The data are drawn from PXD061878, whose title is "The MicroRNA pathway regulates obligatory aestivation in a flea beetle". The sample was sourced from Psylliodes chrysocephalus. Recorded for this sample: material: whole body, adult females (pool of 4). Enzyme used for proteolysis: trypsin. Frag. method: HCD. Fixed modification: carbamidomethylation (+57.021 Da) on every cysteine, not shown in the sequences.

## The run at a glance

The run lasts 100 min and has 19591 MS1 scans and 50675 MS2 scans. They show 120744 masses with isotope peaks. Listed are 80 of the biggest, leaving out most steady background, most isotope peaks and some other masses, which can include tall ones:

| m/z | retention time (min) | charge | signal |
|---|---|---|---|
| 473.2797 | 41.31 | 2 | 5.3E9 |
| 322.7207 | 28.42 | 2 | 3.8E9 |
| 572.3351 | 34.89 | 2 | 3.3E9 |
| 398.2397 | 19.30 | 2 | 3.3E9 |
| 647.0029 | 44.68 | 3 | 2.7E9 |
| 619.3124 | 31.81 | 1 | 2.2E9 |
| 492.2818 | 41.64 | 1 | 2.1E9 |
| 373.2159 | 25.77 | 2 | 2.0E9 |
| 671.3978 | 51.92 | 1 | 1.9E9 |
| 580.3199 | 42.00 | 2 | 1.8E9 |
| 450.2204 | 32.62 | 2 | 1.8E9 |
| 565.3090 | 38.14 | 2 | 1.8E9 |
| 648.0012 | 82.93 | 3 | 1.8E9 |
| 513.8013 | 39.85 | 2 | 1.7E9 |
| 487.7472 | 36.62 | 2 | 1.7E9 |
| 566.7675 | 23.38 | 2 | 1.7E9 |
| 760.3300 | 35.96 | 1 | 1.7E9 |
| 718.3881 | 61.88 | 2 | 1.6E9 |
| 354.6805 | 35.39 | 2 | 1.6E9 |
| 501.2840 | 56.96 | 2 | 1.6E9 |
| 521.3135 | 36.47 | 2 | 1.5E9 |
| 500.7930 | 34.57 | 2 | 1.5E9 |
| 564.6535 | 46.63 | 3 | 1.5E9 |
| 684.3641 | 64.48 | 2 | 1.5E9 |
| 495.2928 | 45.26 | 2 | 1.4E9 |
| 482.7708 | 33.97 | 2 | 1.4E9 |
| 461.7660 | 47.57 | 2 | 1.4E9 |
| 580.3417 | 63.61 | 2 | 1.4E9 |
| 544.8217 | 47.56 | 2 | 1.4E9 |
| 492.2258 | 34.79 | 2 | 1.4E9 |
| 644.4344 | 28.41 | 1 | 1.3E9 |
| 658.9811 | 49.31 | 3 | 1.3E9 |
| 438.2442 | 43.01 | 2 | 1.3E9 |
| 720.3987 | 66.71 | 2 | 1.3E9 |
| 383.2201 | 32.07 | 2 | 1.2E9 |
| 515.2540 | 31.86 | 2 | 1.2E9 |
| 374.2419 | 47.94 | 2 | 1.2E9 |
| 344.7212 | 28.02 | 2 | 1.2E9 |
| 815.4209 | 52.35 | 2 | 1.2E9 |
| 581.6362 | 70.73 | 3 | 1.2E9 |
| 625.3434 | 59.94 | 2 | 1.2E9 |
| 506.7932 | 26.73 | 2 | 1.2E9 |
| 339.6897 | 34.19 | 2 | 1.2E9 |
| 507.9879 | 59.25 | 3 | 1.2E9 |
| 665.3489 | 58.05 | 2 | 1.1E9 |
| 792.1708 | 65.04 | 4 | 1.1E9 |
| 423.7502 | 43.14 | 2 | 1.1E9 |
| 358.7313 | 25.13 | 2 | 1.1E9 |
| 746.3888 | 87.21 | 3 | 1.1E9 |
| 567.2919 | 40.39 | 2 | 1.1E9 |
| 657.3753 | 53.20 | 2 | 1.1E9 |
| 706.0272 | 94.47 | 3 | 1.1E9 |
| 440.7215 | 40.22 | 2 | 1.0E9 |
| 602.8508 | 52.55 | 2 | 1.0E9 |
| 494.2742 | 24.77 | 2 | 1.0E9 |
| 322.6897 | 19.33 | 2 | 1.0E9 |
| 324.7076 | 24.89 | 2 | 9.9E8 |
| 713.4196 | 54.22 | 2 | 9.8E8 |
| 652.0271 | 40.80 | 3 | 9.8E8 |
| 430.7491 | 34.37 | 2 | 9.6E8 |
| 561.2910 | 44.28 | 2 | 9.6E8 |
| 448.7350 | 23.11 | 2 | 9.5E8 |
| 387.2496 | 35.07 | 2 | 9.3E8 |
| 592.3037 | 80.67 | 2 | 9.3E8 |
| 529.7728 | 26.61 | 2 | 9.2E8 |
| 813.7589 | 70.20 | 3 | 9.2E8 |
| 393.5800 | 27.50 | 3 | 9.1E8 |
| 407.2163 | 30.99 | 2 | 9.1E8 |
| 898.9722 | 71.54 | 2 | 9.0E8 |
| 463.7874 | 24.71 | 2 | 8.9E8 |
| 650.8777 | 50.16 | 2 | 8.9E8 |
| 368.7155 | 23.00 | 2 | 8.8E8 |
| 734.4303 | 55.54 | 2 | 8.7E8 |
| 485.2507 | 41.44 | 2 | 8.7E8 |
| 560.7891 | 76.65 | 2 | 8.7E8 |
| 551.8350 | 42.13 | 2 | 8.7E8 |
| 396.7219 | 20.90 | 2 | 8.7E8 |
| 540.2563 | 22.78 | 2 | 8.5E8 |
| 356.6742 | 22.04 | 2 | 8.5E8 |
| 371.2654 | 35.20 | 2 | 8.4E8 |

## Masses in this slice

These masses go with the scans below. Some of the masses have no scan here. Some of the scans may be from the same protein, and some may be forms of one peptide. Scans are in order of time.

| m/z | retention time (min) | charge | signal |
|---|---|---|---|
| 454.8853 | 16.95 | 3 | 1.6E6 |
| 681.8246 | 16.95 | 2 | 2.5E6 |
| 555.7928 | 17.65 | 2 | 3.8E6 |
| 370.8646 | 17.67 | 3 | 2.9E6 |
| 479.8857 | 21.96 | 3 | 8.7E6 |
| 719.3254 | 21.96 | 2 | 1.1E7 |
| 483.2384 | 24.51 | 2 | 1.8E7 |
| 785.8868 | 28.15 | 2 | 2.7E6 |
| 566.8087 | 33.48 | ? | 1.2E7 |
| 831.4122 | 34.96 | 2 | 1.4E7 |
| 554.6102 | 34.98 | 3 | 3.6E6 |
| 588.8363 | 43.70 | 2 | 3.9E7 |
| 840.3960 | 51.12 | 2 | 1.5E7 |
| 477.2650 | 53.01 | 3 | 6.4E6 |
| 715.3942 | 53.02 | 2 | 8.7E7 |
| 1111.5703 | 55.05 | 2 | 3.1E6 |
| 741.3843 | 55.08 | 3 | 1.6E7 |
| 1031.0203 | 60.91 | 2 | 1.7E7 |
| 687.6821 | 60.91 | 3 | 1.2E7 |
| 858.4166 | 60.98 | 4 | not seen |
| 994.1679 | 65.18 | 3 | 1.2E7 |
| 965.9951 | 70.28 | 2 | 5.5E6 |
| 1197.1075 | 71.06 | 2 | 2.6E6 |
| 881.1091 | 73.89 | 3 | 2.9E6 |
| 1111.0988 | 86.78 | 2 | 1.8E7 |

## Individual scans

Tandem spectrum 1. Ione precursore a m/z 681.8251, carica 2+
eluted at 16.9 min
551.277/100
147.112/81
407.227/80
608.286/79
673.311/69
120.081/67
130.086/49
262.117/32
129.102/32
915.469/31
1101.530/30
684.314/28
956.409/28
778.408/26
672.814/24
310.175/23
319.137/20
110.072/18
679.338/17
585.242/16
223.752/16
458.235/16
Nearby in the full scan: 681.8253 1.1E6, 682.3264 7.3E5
Fragment ions: 147.112 -> y1 +K; 310.175 -> y2 +Y; 407.227 -> y3 +P; 551.277 -> y5 +GS; 679.338 -> y6 +Q; 778.408 -> y7 +V; 915.469 -> y8 +H; 458.235 -> y8^2; 1101.530 -> y10 +GE; 608.286 -> y11^2 +N; 262.117 -> b2 +FN; 319.137 -> b3 +G; 585.242 -> b5 +EH; 684.314 -> b6 +V; 956.409 -> b9 +QGS; 129.102 -> y1-H2O; 130.086 -> y1-NH3; 672.814 -> precursor-H2O^2; 673.311 -> precursor-NH3^2; 110.072 -> Imm-H; 120.081 -> Imm-F
Call: FNGEHVQGSPYK [0.99]

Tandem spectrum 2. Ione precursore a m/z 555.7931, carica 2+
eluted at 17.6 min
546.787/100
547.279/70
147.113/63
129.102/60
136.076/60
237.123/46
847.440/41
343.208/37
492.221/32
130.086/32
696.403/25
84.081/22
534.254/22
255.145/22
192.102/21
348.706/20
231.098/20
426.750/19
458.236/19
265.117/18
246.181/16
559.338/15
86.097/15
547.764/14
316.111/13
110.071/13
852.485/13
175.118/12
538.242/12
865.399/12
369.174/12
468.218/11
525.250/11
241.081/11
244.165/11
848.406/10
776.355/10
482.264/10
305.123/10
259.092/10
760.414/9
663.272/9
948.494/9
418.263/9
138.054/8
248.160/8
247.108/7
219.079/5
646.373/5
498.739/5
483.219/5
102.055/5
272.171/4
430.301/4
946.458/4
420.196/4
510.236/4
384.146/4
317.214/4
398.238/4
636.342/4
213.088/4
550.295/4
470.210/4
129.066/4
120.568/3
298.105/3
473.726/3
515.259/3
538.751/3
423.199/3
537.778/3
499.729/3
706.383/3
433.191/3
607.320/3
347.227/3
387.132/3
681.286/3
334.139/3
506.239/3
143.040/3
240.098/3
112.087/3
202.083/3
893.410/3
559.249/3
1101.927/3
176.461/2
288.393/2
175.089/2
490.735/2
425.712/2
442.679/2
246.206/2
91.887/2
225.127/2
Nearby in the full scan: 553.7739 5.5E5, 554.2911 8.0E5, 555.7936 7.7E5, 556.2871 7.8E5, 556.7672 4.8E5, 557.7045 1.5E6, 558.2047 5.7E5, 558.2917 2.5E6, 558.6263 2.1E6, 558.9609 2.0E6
Fragment ions: 147.113 -> y1 +K; 246.181 -> y2 +V; 317.214 -> y3 +A; 430.301 -> y4 +L; 559.338 -> y5 +E; 696.403 -> y6 +H; 348.706 -> y6^2; 398.238 -> y7^2 +V; 852.485 -> y8 +G; 426.750 -> y8^2; 259.092 -> b2 +EE; 316.111 -> b3 +G; 681.286 -> b6 +VHE; 865.399 -> b8 +LA; 129.102 -> y1-H2O; 130.086 -> y1-NH3; 482.264 -> y9-H2O^2; 241.081 -> b2-H2O; 298.105 -> b3-H2O; 663.272 -> b6-H2O; 776.355 -> b7-H2O; 946.458 -> b9-H2O; 473.726 -> b9-H2O^2; 102.055 -> a1; 231.098 -> a2; 546.787 -> precursor-H2O^2; 547.279 -> precursor-NH3^2; 423.199 -> internal EGVH; 84.081 -> Imm-K-NH3; 86.097 -> Imm-L/I; 110.071 -> Imm-H
Call: EEGVHELAVK [0.99]

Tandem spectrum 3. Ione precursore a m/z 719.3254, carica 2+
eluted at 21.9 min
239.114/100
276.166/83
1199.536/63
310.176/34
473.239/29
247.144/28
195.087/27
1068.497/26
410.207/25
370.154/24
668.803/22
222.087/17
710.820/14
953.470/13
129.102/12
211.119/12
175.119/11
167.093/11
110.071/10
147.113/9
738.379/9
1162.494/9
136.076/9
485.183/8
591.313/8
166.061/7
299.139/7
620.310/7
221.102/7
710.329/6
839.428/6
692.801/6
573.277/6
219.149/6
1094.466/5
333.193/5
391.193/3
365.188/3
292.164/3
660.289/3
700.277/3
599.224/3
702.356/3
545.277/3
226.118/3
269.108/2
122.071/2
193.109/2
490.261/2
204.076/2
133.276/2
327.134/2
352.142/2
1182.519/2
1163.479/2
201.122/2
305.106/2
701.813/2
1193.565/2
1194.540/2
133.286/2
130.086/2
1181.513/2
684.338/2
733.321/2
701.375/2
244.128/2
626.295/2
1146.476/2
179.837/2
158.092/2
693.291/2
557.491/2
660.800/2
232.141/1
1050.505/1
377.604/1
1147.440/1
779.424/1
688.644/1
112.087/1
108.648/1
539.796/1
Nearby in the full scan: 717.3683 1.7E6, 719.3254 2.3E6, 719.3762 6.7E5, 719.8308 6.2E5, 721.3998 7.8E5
Fragment ions: 175.119 -> y1 +R; 276.166 -> y2 +T; 391.193 -> y3 +D; 490.261 -> y4 +V; 591.313 -> y5 +T; 738.379 -> y6 +F; 839.428 -> y7 +T; 953.470 -> y8 +N; 1068.497 -> y9 +D; 1199.536 -> y10 +M; 668.803 -> y11^2 +H; 239.114 -> b2 +TH; 370.154 -> b3 +M; 485.183 -> b4 +D; 599.224 -> b5 +N; 700.277 -> b6 +T; 1162.494 -> b10; 158.092 -> y1-NH3; 473.239 -> y4-NH3; 1181.513 -> y10-H2O; 1182.519 -> y10-NH3; 660.289 -> y11-NH3^2; 221.102 -> b2-H2O; 352.142 -> b3-H2O; 211.119 -> a2; 710.329 -> precursor-H2O^2; 710.820 -> precursor-NH3^2; 201.122 -> internal TV; 269.108 -> internal HM; 110.071 -> Imm-H; 112.087 -> Imm-R-NH3
Call: THMDNTFTVDTR [0.99]

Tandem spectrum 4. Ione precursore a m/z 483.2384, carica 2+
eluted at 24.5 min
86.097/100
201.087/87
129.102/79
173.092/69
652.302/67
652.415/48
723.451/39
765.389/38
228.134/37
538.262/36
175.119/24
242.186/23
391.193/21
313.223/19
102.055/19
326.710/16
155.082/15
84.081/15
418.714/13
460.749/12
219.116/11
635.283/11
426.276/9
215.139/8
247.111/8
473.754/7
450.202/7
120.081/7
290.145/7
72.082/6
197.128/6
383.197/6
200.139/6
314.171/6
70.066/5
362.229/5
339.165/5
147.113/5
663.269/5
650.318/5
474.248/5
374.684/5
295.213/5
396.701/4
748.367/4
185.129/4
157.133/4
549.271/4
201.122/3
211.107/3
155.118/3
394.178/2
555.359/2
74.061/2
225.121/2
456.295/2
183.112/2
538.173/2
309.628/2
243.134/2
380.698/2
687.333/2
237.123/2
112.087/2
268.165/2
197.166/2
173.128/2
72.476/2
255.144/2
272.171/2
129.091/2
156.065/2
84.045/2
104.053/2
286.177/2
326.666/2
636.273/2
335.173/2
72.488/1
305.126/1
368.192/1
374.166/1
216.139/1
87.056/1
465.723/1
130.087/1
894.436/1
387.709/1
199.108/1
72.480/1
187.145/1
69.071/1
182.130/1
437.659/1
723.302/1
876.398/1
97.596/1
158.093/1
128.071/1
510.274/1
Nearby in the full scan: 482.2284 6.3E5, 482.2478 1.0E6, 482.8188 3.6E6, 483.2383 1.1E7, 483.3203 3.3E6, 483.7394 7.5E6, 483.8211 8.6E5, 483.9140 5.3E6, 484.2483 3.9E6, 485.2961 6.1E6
Fragment ions: 175.119 -> y1 +R; 290.145 -> y2 +D; 391.193 -> y3 +T; 538.262 -> y4 +F; 652.302 -> y5 +N; 765.389 -> y6 +I; 383.197 -> y6^2; 894.436 -> y7 +E; 201.087 -> b2 +AE; 314.171 -> b3 +I; 158.093 -> y1-NH3; 374.166 -> y3-NH3; 635.283 -> y5-NH3; 748.367 -> y6-NH3; 374.684 -> y6-NH3^2; 173.092 -> a2; 286.177 -> a3; 200.139 -> internal IN-CO; 215.139 -> internal EI-CO; 225.121 -> internal EI-H2O; 228.134 -> internal IN; 243.134 -> internal EI; 74.061 -> Imm-T; 84.045 -> Imm-E-H2O; 86.097 -> Imm-L/I; 87.056 -> Imm-N; 102.055 -> Imm-E; 112.087 -> Imm-R-NH3; 120.081 -> Imm-F
Call: AEINFTDR [0.99]

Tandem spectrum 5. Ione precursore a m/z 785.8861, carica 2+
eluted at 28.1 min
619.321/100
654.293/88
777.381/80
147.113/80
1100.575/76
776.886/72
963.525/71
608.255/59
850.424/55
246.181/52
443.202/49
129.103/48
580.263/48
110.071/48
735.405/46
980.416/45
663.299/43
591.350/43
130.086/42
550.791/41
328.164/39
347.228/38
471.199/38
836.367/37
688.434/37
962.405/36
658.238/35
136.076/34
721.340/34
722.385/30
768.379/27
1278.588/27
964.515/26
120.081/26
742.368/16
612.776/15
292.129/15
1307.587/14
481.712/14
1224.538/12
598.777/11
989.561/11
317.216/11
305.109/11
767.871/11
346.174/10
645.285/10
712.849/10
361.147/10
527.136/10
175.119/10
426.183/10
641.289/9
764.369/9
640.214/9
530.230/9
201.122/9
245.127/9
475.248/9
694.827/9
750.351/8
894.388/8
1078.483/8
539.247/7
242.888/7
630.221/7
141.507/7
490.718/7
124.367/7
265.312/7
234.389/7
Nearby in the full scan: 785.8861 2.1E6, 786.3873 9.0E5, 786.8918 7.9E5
Fragment ions: 147.113 -> y1 +K; 246.181 -> y2 +V; 347.228 -> y3 +T; 591.350 -> y5 +PF; 735.405 -> y7 +GS; 850.424 -> y8 +D; 1100.575 -> y10 +HL; 550.791 -> y10^2; 619.321 -> y11^2 +H; 471.199 -> b4; 608.255 -> b5 +H; 721.340 -> b6 +L; 836.367 -> b7 +D; 980.416 -> b9 +GS; 490.718 -> b9^2; 539.247 -> b10^2 +P; 1224.538 -> b11 +F; 612.776 -> b11^2; 663.299 -> b12^2 +T; 129.103 -> y1-H2O; 130.086 -> y1-NH3; 962.405 -> b9-H2O; 481.712 -> b9-H2O^2; 530.230 -> b10-H2O^2; 1307.587 -> b12-H2O; 654.293 -> b12-H2O^2; 443.202 -> a4; 580.263 -> a5; 776.886 -> precursor-H2O^2; 777.381 -> precursor-NH3^2; 201.122 -> internal TV; 245.127 -> internal PF; 328.164 -> internal PFT-H2O; 346.174 -> internal PFT; 110.071 -> Imm-H; 120.081 -> Imm-F
Call: FADHHLDGSPFTVK [0.99]

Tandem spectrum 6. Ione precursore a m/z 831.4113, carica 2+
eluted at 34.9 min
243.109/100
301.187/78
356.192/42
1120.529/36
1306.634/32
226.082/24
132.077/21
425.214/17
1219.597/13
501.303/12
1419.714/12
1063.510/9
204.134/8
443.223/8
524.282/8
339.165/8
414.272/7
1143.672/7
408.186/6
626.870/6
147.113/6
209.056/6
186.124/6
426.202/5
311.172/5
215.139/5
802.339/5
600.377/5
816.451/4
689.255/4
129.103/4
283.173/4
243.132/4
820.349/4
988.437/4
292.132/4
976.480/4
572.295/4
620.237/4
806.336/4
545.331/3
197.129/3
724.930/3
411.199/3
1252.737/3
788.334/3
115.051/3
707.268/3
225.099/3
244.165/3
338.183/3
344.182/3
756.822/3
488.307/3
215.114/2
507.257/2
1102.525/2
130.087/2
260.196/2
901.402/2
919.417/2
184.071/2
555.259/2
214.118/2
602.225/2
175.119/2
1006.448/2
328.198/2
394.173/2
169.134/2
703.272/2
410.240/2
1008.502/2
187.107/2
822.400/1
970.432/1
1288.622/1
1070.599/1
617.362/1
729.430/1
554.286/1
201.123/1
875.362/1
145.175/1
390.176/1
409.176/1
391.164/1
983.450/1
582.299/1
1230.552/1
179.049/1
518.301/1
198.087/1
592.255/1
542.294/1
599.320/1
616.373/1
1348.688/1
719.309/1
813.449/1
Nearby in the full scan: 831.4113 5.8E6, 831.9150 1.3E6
Fragment ions: 147.113 -> y1 +K; 204.134 -> y2 +G; 301.187 -> y3 +P; 414.272 -> y4 +L; 501.303 -> y5 +S; 600.377 -> y6 +V; 816.451 -> y8 +SE; 976.480 -> y9 +C; 1063.510 -> y10 +S; 1120.529 -> y11 +G; 1219.597 -> y12 +V; 1306.634 -> y13 +S; 1419.714 -> y14 +I; 243.109 -> b2 +NQ; 356.192 -> b3 +I; 443.223 -> b4 +S; 542.294 -> b5 +V; 599.320 -> b6 +G; 129.103 -> y1-H2O; 130.087 -> y1-NH3; 186.124 -> y2-H2O; 187.107 -> y2-NH3; 1102.525 -> y11-H2O; 1288.622 -> y13-H2O; 225.099 -> b2-H2O; 226.082 -> b2-NH3; 338.183 -> b3-H2O; 339.165 -> b3-NH3; 425.214 -> b4-H2O; 426.202 -> b4-NH3; 524.282 -> b5-H2O; 1230.552 -> b12-H2O; 215.114 -> a2; 328.198 -> a3; 822.400 -> precursor-H2O^2; 201.123 -> internal IS
Call: NQISVGSCSEVSLPGK [0.99]

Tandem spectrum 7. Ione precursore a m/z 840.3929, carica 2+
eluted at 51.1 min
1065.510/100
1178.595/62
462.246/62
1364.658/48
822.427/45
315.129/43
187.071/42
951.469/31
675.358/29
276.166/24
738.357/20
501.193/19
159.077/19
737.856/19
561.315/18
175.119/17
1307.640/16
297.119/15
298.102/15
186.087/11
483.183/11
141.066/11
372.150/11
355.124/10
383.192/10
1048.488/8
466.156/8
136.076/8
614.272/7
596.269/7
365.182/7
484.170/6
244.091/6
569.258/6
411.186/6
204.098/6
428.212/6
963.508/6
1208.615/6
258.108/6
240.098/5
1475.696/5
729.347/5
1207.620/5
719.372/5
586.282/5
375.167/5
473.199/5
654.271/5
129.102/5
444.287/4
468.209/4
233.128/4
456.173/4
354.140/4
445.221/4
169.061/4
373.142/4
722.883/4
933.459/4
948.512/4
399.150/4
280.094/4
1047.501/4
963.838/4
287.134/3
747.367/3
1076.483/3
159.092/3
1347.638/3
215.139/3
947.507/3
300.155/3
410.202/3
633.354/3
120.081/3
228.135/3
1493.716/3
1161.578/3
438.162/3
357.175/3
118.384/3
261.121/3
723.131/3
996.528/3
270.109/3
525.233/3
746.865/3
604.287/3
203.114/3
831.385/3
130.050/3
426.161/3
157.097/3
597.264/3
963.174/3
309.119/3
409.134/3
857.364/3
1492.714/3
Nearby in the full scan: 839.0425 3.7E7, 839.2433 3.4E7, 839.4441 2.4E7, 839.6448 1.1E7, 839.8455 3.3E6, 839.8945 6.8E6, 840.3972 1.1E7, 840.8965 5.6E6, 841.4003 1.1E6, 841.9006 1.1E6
Fragment ions: 175.119 -> y1 +R; 276.166 -> y2 +T; 462.246 -> y3 +W; 561.315 -> y4 +V; 675.358 -> y5 +N; 822.427 -> y6 +F; 951.469 -> y7 +E; 1065.510 -> y8 +N; 1178.595 -> y9 +I; 1307.640 -> y10 +E; 1364.658 -> y11 +G; 1492.714 -> y12 +Q; 746.865 -> y12^2; 187.071 -> b2 +GE; 315.129 -> b3 +Q; 372.150 -> b4 +G; 501.193 -> b5 +E; 614.272 -> b6 +I; 857.364 -> b8 +NE; 445.221 -> y3-NH3; 933.459 -> y7-H2O; 1047.501 -> y8-H2O; 1048.488 -> y8-NH3; 1161.578 -> y9-NH3; 1347.638 -> y11-NH3; 1475.696 -> y12-NH3; 737.856 -> y12-H2O^2; 169.061 -> b2-H2O; 297.119 -> b3-H2O; 298.102 -> b3-NH3; 354.140 -> b4-H2O; 355.124 -> b4-NH3; 483.183 -> b5-H2O; 484.170 -> b5-NH3; 596.269 -> b6-H2O; 159.077 -> a2; 287.134 -> a3; 473.199 -> a5; 586.282 -> a6; 831.385 -> precursor-NH3^2; 186.087 -> internal QG; 228.135 -> internal IN; 240.098 -> internal EQ-H2O; 244.091 -> internal NE; 258.108 -> internal EQ; 300.155 -> internal GEI; 357.175 -> internal EIN; 428.212 -> internal QGEI; 120.081 -> Imm-F; 159.092 -> Imm-W; 738.357 -> y12-H2O^2+i; 747.367 -> y12^2+i; 1493.716 -> y12+i
Call: GEQGEINEFNVWTR at M+1 [0.99]

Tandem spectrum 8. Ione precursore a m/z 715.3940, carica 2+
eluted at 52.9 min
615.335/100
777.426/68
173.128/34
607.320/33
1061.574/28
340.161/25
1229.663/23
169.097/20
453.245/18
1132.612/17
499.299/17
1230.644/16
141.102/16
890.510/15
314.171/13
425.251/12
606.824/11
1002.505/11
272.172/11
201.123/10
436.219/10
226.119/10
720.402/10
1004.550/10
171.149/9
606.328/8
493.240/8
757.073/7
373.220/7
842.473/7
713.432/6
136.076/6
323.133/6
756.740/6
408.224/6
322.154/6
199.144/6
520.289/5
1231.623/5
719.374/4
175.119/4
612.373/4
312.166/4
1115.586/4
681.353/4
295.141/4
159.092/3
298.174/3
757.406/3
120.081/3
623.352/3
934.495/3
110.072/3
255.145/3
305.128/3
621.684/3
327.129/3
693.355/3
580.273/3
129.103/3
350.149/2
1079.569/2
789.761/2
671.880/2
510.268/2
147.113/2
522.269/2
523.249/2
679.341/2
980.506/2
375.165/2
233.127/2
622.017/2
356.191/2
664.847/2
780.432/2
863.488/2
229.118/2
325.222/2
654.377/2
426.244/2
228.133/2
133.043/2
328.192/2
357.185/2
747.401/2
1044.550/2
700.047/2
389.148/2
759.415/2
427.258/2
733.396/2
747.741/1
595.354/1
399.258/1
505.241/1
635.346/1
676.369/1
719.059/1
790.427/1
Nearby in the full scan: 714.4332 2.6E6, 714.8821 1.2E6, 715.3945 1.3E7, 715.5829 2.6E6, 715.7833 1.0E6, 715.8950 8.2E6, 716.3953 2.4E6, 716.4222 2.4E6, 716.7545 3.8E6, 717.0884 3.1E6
Fragment ions: 175.119 -> y1 +R; 272.172 -> y2 +P; 373.220 -> y3 +T; 520.289 -> y4 +F; 607.320 -> y5 +S; 720.402 -> y6 +I; 777.426 -> y7 +G; 890.510 -> y8 +I; 1004.550 -> y9 +N; 1061.574 -> y10 +G; 1132.612 -> y11 +A; 1229.663 -> y12 +P; 615.335 -> y12^2; 671.880 -> y13^2 +L; 201.123 -> b2 +SL; 298.174 -> b3 +P; 255.145 -> y2-NH3; 356.191 -> y3-NH3; 759.415 -> y7-H2O; 1044.550 -> y10-NH3; 1115.586 -> y11-NH3; 606.328 -> y12-H2O^2; 606.824 -> y12-NH3^2; 408.224 -> b5-H2O; 522.269 -> b6-H2O; 523.249 -> b6-NH3; 635.346 -> b7-H2O; 693.355 -> b8-NH3; 173.128 -> a2; 141.102 -> internal PA-CO; 169.097 -> internal PA; 226.119 -> internal PAG; 228.133 -> internal NI; 340.161 -> internal PAGN; 453.245 -> internal PAGNI; 510.268 -> internal PAGNIG; 120.081 -> Imm-F
Call: SLPAGNIGISFTPR [0.99]

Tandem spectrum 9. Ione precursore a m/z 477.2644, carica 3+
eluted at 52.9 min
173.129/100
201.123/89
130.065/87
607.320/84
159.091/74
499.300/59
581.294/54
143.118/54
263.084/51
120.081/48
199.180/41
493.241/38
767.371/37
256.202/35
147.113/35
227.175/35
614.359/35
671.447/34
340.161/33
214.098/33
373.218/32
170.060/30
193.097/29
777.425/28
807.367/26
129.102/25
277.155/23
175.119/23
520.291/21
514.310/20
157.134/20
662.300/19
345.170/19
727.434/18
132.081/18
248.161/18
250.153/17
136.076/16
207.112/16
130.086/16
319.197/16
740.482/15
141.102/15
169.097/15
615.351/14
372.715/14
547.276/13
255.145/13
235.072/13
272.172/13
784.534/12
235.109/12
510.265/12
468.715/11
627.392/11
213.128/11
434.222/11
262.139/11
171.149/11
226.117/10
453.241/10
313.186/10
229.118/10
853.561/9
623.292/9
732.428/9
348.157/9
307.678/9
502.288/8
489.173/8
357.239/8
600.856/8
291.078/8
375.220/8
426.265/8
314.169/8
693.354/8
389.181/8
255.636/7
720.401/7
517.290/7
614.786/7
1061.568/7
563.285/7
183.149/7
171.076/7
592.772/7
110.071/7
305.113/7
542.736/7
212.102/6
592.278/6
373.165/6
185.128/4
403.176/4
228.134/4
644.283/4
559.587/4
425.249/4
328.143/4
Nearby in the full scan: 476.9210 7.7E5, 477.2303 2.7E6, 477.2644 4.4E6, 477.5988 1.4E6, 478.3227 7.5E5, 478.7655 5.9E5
Same neutral mass as scan 8, in a different charge state and at about the same time. Shared peaks include scan 8's y1, y2, y3, y4, y5, y6, y7 and y10.
Fragment ions: 175.119 -> y1 +R; 272.172 -> y2 +P; 373.218 -> y3 +T; 520.291 -> y4 +F; 607.320 -> y5 +S; 720.401 -> y6 +I; 777.425 -> y7 +G; 1061.568 -> y10 +GNI; 201.123 -> b2 +SL; 255.145 -> y2-NH3; 693.354 -> b8-NH3; 173.129 -> a2; 226.117 -> internal PAG; 340.161 -> internal PAGN; 510.265 -> internal PAGNIG; 120.081 -> Imm-F
Call: SLPAGNIGISFTPR [0.99]

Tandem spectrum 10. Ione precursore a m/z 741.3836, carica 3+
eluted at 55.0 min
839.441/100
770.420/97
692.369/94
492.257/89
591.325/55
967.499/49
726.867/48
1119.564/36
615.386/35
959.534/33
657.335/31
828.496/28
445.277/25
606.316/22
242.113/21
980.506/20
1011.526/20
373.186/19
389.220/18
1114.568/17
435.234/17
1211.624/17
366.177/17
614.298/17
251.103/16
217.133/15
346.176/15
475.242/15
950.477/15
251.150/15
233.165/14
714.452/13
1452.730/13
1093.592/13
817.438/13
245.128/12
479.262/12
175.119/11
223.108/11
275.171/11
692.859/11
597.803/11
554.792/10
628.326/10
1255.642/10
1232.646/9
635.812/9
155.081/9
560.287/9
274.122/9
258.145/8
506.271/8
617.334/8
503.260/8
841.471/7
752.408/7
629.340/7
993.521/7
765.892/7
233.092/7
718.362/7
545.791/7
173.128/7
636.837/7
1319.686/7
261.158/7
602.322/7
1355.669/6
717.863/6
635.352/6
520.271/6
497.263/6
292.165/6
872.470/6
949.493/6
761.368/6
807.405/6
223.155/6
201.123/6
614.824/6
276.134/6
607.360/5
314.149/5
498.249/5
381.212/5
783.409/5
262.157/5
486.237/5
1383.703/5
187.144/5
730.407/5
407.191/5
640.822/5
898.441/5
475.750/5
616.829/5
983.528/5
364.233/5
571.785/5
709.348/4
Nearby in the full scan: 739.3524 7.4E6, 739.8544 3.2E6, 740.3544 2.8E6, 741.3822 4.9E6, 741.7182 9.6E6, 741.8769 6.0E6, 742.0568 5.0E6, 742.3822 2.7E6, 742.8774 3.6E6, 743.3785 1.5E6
Fragment ions: 175.119 -> y1 +R; 435.234 -> y3 +PY; 492.257 -> y4 +G; 591.325 -> y5 +V; 692.369 -> y6 +T; 839.441 -> y7 +F; 967.499 -> y8 +Q; 1114.568 -> y9 +F; 1211.624 -> y10 +P; 606.316 -> y10^2; 1355.669 -> y12 +GS; 1452.730 -> y13 +P; 726.867 -> y13^2; 783.409 -> y14^2 +I; 292.165 -> b2 +YK; 407.191 -> b3 +D; 520.271 -> b4 +I; 657.335 -> b5 +H; 770.420 -> b6 +I; 1011.526 -> b9 +PGS; 506.271 -> b9^2; 554.792 -> b10^2 +P; 1255.642 -> b11 +F; 628.326 -> b11^2; 1383.703 -> b12 +Q; 765.892 -> b13^2 +F; 949.493 -> y8-H2O; 950.477 -> y8-NH3; 597.803 -> y10-NH3^2; 640.822 -> y11-H2O^2; 717.863 -> y13-H2O^2; 718.362 -> y13-NH3^2; 752.408 -> b6-H2O; 993.521 -> b9-H2O; 497.263 -> b9-H2O^2; 545.791 -> b10-H2O^2; 807.405 -> b14-H2O^2; 629.340 -> a5; 983.528 -> a9; 155.081 -> internal PG; 173.128 -> internal TV-CO; 201.123 -> internal TV; 217.133 -> internal PF-CO; 223.155 -> internal IH-CO; 242.113 -> internal PGS; 245.128 -> internal PF; 251.150 -> internal IH; 258.145 -> internal TVG; 276.134 -> internal FQ; 364.233 -> internal IHI; 366.177 -> internal DIH; 373.186 -> internal PFQ; 479.262 -> internal DIHI; 486.237 -> internal PGSPF
Call: YKDIHIPGSPFQFTVGPYR [0.99]
Likely also present: FIQIYSLANGEVK (2+), giving 261.158 -> b2; 389.220 -> b3; 730.407 -> y7; 817.438 -> y8; 980.506 -> y9; 1093.592 -> y10

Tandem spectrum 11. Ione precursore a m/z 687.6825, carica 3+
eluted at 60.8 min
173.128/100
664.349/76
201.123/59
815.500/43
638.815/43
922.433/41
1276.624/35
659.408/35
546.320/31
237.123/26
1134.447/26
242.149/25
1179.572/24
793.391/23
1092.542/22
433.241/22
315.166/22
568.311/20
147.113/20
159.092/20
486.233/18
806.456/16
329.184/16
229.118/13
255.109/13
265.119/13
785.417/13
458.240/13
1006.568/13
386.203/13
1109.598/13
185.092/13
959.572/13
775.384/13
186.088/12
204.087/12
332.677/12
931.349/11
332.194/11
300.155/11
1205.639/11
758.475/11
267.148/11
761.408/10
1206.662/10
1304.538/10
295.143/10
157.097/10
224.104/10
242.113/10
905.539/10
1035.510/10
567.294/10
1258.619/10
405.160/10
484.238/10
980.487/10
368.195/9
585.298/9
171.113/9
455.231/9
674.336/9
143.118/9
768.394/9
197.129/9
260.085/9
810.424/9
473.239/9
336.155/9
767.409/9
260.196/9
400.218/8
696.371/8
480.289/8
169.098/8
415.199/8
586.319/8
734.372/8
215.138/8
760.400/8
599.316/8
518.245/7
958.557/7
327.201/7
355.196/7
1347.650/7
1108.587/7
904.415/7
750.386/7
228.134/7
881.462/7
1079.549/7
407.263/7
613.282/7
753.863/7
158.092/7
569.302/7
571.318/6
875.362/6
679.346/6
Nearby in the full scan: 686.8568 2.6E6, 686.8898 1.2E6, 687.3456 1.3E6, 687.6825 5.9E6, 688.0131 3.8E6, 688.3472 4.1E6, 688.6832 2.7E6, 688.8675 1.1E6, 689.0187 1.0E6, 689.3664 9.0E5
Fragment ions: 147.113 -> y1 +K; 260.196 -> y2 +L; 407.263 -> y3 +F; 567.294 -> y4 +C; 664.349 -> y5 +P; 332.677 -> y5^2; 793.391 -> y6 +E; 922.433 -> y7 +E; 1035.510 -> y8 +L; 1092.542 -> y9 +G; 1179.572 -> y10 +S; 1276.624 -> y11 +P; 638.815 -> y11^2; 1347.650 -> y12 +A; 674.336 -> y12^2; 201.123 -> b2 +SL; 315.166 -> b3 +N; 386.203 -> b4 +A; 473.239 -> b5 +S; 586.319 -> b6 +I; 785.417 -> b8 +QA; 775.384 -> y6-H2O; 904.415 -> y7-H2O; 1258.619 -> y11-H2O; 368.195 -> b4-H2O; 568.311 -> b6-H2O; 696.371 -> b7-H2O; 767.409 -> b8-H2O; 768.394 -> b8-NH3; 173.128 -> a2; 143.118 -> internal GL-CO; 157.097 -> internal PS-CO; 158.092 -> internal NA-CO; 169.098 -> internal AP; 171.113 -> internal GL; 185.092 -> internal PS; 186.088 -> internal NA; 224.104 -> internal PSG-H2O; 228.134 -> internal LN; 242.113 -> internal PSG; 242.149 -> internal IQ; 300.155 -> internal GLE; 329.184 -> internal SIQ; 355.196 -> internal PSGL; 400.218 -> internal ASIQ; 405.160 -> internal PCF; 484.238 -> internal PSGLE; 518.245 -> internal PCFL; 613.282 -> internal PSGLEE
Call: SLNASIQAPSGLEEPCFLK [0.99]

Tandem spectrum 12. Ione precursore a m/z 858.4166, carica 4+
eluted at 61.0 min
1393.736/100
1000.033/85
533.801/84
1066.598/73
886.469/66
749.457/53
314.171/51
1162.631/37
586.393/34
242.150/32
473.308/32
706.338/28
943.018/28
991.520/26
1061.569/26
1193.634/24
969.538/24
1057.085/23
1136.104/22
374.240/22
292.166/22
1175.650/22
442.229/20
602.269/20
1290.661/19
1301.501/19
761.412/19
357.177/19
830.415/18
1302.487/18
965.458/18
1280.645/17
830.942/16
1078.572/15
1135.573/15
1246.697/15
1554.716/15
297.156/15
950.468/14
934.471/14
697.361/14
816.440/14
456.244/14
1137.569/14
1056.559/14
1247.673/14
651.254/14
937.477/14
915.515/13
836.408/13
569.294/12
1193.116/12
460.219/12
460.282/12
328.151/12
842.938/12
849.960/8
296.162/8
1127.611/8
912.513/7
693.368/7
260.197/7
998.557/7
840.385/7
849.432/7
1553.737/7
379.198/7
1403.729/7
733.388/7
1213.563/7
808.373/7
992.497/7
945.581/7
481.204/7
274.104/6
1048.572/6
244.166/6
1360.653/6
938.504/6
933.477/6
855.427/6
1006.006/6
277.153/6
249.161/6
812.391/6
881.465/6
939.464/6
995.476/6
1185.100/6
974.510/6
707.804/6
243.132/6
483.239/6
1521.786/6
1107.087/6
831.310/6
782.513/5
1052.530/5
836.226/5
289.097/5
Fragment ions: 260.197 -> y2 +LK; 374.240 -> y3 +N; 473.308 -> y4 +V; 586.393 -> y5 +I; 749.457 -> y6 +Y; 912.513 -> y7 +Y; 969.538 -> y8 +G; 1066.598 -> y9 +P; 533.801 -> y9^2; 1393.736 -> y12 +PTE; 697.361 -> y12^2; 761.412 -> y13^2 +K; 842.938 -> y14^2 +Y; 886.469 -> y15^2 +S; 943.018 -> y16^2 +I; 1000.033 -> y17^2 +N; 1056.559 -> y18^2 +L; 1107.087 -> y19^2 +T; 1193.116 -> y21^2 +DG; 314.171 -> b3 +AEI; 442.229 -> b4 +Q; 602.269 -> b5 +C; 991.520 -> y17-NH3^2; 296.162 -> b3-H2O; 1301.501 -> b12-H2O; 1302.487 -> b12-NH3; 242.150 -> internal IQ; 243.132 -> internal EI; 249.161 -> internal YI-CO; 274.104 -> internal TDG; 277.153 -> internal YI; 289.097 -> internal QC; 292.166 -> internal YK; 328.151 -> internal PTE; 379.198 -> internal SYK; 456.244 -> internal KPTE; 481.204 -> internal PGYY
Call: AEIQCNDNTDGTLNISYKPTEPGYYIVNLK [0.99]

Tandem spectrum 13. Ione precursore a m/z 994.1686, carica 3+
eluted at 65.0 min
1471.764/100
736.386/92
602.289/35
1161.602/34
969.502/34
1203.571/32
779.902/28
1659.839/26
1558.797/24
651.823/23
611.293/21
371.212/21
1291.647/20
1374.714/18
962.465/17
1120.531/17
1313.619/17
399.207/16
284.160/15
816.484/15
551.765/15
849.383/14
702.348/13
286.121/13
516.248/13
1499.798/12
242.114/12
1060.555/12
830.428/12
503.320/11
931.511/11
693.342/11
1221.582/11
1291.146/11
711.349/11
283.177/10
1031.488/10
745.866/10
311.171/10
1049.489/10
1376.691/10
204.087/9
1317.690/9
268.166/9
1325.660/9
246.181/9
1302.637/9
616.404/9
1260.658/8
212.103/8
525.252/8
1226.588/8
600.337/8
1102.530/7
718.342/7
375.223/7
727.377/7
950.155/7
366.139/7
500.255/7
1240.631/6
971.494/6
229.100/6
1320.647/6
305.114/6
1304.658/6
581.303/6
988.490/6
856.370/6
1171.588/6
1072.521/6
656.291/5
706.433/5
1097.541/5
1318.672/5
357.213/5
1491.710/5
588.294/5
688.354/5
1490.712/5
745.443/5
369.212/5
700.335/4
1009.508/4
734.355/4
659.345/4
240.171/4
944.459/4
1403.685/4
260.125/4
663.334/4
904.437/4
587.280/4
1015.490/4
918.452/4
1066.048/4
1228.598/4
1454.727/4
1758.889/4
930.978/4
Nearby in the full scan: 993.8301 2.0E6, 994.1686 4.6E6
Fragment ions: 246.181 -> y2 +VK; 375.223 -> y3 +E; 503.320 -> y4 +K; 616.404 -> y5 +I; 745.443 -> y6 +E; 816.484 -> y7 +A; 931.511 -> y8 +D; 1060.555 -> y9 +E; 1161.602 -> y10 +T; 581.303 -> y10^2; 1260.658 -> y11 +V; 1317.690 -> y12 +G; 659.345 -> y12^2; 1374.714 -> y13 +G; 1471.764 -> y14 +P; 736.386 -> y14^2; 1558.797 -> y15 +S; 779.902 -> y15^2; 1659.839 -> y16 +T; 830.428 -> y16^2; 1009.508 -> y20^2; 1066.048 -> y21^2 +L; 1240.631 -> y24^2 +SFD; 1291.146 -> y25^2 +T; 950.155 -> y28^3 +PGI; 229.100 -> b2 +MP; 286.121 -> b3 +G; 399.207 -> b4 +I; 500.255 -> b5 +T; 587.280 -> b6 +S; 734.355 -> b7 +F; 849.383 -> b8 +D; 962.465 -> b9 +L; 1049.489 -> b10 +S; 1120.531 -> b11 +A; 1221.582 -> b12 +T; 1320.647 -> b13 +V; 357.213 -> y3-H2O; 1454.727 -> y14-NH3; 727.377 -> y14-H2O^2; 944.459 -> b9-H2O; 1031.488 -> b10-H2O; 1102.530 -> b11-H2O; 1203.571 -> b12-H2O; 1302.637 -> b13-H2O; 1403.685 -> b14-H2O; 1490.712 -> b15-H2O; 371.212 -> a4; 212.103 -> internal PGG; 242.114 -> internal SPG; 260.125 -> internal SAT; 268.166 -> internal PGI; 311.171 -> internal PGGV; 369.212 -> internal PGIT; 1291.647 -> y25^2+i; 1491.710 -> b15-H2O+i
Call: MPGITSFDLSATVTSPGGVTEDAEIKEVK at M+1 [0.55]; PMGITSFDLSATVTSPGGVTEDAEIKEVK at M+1 [0.45]
The peaks leave doubt about the order of one residue pair.

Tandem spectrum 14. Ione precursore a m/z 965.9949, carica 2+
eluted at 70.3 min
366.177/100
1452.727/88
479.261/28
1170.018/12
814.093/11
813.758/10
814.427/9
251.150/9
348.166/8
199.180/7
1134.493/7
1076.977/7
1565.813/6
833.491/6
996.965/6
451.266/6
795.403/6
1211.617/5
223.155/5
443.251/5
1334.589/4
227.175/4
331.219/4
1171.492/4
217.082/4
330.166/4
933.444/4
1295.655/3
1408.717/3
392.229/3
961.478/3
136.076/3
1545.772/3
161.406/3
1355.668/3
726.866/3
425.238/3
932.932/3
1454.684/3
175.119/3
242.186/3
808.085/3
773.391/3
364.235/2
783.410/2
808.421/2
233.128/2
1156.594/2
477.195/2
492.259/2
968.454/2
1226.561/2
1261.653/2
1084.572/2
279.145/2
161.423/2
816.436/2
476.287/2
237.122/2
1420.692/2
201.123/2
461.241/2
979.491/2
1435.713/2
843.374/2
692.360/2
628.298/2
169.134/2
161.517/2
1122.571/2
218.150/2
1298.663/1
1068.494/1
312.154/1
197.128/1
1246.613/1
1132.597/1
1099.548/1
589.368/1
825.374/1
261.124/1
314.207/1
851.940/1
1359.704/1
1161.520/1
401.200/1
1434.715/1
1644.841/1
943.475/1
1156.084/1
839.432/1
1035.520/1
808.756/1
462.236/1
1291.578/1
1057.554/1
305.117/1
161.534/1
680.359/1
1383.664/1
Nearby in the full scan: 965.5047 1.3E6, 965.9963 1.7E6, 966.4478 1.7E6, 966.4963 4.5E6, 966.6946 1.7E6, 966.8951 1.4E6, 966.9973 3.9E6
Against scan 10, this peptide measures about 291.15 Da lighter. Recurring here: scan 10's y1, y4, y7, y10, y12, y13, y13^2 and y14^2. Moved by the same mass: that scan's b5 to 366.177 (b3 here), b6 to 479.261 (b4 here).
Fragment ions: 175.119 -> y1 +R; 492.259 -> y4 +GPY; 839.432 -> y7 +FTV; 1211.617 -> y10 +PFQ; 1298.663 -> y11 +S; 1355.668 -> y12 +G; 1452.727 -> y13 +P; 726.866 -> y13^2; 1565.813 -> y14 +I; 783.410 -> y14^2; 851.940 -> y15^2 +H; 366.177 -> b3 +DIH; 479.261 -> b4 +I; 1434.715 -> y13-H2O; 1435.713 -> y13-NH3; 348.166 -> b3-H2O; 201.123 -> a2; 451.266 -> a4; 223.155 -> internal IH-CO; 233.128 -> internal PY-CO; 251.150 -> internal IH; 261.124 -> internal PY; 364.235 -> internal IHI; 136.076 -> Imm-Y
Call: DIHIPGSPFQFTVGPYR [0.99]

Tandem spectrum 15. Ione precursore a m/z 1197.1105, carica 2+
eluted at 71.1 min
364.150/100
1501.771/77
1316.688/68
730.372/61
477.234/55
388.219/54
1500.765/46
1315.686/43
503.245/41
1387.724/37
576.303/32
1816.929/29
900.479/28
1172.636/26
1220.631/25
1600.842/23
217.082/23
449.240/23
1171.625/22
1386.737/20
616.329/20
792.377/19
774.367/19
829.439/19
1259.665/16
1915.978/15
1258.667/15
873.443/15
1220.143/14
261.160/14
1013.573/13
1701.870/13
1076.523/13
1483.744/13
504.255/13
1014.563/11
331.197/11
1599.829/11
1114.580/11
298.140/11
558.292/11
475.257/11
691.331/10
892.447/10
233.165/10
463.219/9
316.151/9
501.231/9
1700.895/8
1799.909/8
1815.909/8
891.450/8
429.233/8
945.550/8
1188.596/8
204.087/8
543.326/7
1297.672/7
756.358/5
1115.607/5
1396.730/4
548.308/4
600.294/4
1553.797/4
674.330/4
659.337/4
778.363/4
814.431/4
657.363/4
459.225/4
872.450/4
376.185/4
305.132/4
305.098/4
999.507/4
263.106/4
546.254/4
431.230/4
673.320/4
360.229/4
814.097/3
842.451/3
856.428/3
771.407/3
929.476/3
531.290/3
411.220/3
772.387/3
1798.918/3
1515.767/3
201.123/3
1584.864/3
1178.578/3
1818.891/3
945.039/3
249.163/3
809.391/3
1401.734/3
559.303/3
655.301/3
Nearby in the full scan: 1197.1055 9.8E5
Fragment ions: 331.197 -> y3 +PSK; 388.219 -> y4 +G; 503.245 -> y5 +D; 616.329 -> y6 +I; 730.372 -> y7 +N; 829.439 -> y8 +V; 900.479 -> y9 +A; 1171.625 -> y12 +GTL; 1258.667 -> y13 +S; 1315.686 -> y14 +G; 1500.765 -> y16 +NA; 1599.829 -> y17 +V; 1700.895 -> y18 +T; 1815.909 -> y19 +D; 217.082 -> b2 +TD; 364.150 -> b3 +F; 477.234 -> b4 +I; 576.303 -> b5 +V; 691.331 -> b6 +D; 792.377 -> b7 +T; 891.450 -> b8 +V; 1076.523 -> b10 +NA; 1297.672 -> y14-H2O; 1483.744 -> y16-NH3; 459.225 -> b4-H2O; 558.292 -> b5-H2O; 673.320 -> b6-H2O; 774.367 -> b7-H2O; 873.443 -> b8-H2O; 449.240 -> a4; 548.308 -> a5; 201.123 -> internal TV; 233.165 -> internal FI-CO; 261.160 -> internal FI; 298.140 -> internal VDT-H2O; 316.151 -> internal VDT; 360.229 -> internal FIV; 376.185 -> internal DFI; 429.233 -> internal IVDT; 475.257 -> internal DFIV; 674.330 -> b6-H2O+i; 892.447 -> b8+i; 1172.636 -> y12+i; 1259.665 -> y13+i; 1316.688 -> y14+i; 1501.771 -> y16+i; 1600.842 -> y17+i
Call: TDFIVDTVNAGSGTLAVNIDGPSK at M+2 [0.99]

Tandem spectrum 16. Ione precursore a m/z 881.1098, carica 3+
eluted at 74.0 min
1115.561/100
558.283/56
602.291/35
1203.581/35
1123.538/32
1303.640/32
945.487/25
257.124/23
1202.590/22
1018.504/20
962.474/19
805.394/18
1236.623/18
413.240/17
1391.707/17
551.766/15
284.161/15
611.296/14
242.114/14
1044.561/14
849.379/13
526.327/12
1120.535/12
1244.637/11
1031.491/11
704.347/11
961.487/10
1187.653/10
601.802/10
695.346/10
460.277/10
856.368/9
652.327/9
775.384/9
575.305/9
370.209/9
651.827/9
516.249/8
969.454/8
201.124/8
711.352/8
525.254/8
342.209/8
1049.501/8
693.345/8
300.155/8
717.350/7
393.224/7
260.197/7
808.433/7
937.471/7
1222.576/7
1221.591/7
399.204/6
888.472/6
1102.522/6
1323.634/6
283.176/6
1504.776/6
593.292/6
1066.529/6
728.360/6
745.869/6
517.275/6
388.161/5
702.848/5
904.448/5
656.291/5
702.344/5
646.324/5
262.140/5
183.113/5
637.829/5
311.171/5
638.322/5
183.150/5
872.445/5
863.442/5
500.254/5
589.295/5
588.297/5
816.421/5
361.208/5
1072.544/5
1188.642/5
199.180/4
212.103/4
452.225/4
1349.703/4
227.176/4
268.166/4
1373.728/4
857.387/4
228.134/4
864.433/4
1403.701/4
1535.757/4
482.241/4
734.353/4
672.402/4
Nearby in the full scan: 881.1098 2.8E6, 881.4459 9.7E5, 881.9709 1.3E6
Fragment ions: 260.197 -> y2 +IK; 460.277 -> y4 +AE; 575.305 -> y5 +D; 704.347 -> y6 +E; 805.394 -> y7 +T; 961.487 -> y9 +GV; 1018.504 -> y10 +G; 399.204 -> b4; 500.254 -> b5 +T; 734.353 -> b7 +SF; 849.379 -> b8 +D; 962.474 -> b9 +L; 1049.501 -> b10 +S; 1120.535 -> b11 +A; 1221.591 -> b12 +T; 558.283 -> y5-NH3; 482.241 -> b5-H2O; 1031.491 -> b10-H2O; 1102.522 -> b11-H2O; 1203.581 -> b12-H2O; 1403.701 -> b14-H2O; 268.166 -> internal PGI
Call: MPGITSFDLSATVTSP[Oxidation]GGVTEDAEIK at M+2 [0.90]

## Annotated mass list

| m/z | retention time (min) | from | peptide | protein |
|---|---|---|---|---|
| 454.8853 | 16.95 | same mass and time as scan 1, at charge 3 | FNGEHVQGSPYK | Filamin (A0A9P0GBA2) |
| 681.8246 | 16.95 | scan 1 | FNGEHVQGSPYK | Filamin (A0A9P0GBA2) |
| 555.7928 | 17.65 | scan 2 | EEGVHELAVK | Filamin (A0A9P0GBA2) |
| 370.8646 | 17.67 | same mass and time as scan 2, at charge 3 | EEGVHELAVK | Filamin (A0A9P0GBA2) |
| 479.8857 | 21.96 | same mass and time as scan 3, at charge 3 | THMDNTFTVDTR | Filamin (A0A9P0GBA2) |
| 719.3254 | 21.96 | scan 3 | THMDNTFTVDTR | Filamin (A0A9P0GBA2) |
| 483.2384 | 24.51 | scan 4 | AEINFTDR | Filamin (A0A9P0GBA2) |
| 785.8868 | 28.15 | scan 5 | FADHHLDGSPFTVK | Filamin (A0A9P0GBA2) |
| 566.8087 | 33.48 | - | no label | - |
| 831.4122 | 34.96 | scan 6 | NQISVGSCSEVSLPGK | Filamin (A0A9P0GBA2) |
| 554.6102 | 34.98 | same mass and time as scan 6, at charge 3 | NQISVGSCSEVSLPGK | Filamin (A0A9P0GBA2) |
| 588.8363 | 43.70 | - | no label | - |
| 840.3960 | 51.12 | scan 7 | GEQGEINEFNVWTR at M+1 | Filamin (A0A9P0GBA2) |
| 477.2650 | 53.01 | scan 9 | SLPAGNIGISFTPR | Filamin (A0A9P0GBA2) |
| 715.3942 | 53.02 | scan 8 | SLPAGNIGISFTPR | Filamin (A0A9P0GBA2) |
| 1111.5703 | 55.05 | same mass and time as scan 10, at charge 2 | YKDIHIPGSPFQFTVGPYR | Filamin (A0A9P0GBA2) |
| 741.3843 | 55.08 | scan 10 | YKDIHIPGSPFQFTVGPYR | Filamin (A0A9P0GBA2) |
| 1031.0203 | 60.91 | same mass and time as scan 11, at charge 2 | SLNASIQAPSGLEEPCFLK | Filamin (A0A9P0GBA2) |
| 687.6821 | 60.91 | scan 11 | SLNASIQAPSGLEEPCFLK | Filamin (A0A9P0GBA2) |
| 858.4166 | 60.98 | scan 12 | AEIQCNDNTDGTLNISYKPTEPGYYIVNLK | Filamin (A0A9P0GBA2) |
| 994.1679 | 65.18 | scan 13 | MPGITSFDLSATVTSPGGVTEDAEIKEVK at M+1 (uncertain) | Filamin (A0A9P0GBA2), if the peptide is right |
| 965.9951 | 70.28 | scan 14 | DIHIPGSPFQFTVGPYR | Filamin (A0A9P0GBA2) |
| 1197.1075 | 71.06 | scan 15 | TDFIVDTVNAGSGTLAVNIDGPSK at M+2 | Filamin (A0A9P0GBA2) |
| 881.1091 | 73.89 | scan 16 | MPGITSFDLSATVTSP[Oxidation]GGVTEDAEIK at M+2 | Filamin (A0A9P0GBA2) |
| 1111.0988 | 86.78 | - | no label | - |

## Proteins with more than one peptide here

- Scans 1, 2, 3, 4, 5, 6, 7, 8, 9, 10, 11, 12, 14, 15 and 16: 14 peptides of Filamin (PSYICH_LOCUS4462, A0A9P0GBA2). These scans cover residues 107-128, 231-246, 254-286, 334-345, 362-405, 440-465, 490-508, 525-538, 555-562 and 705-728 of its 904 residues. Scan 13 may belong here too.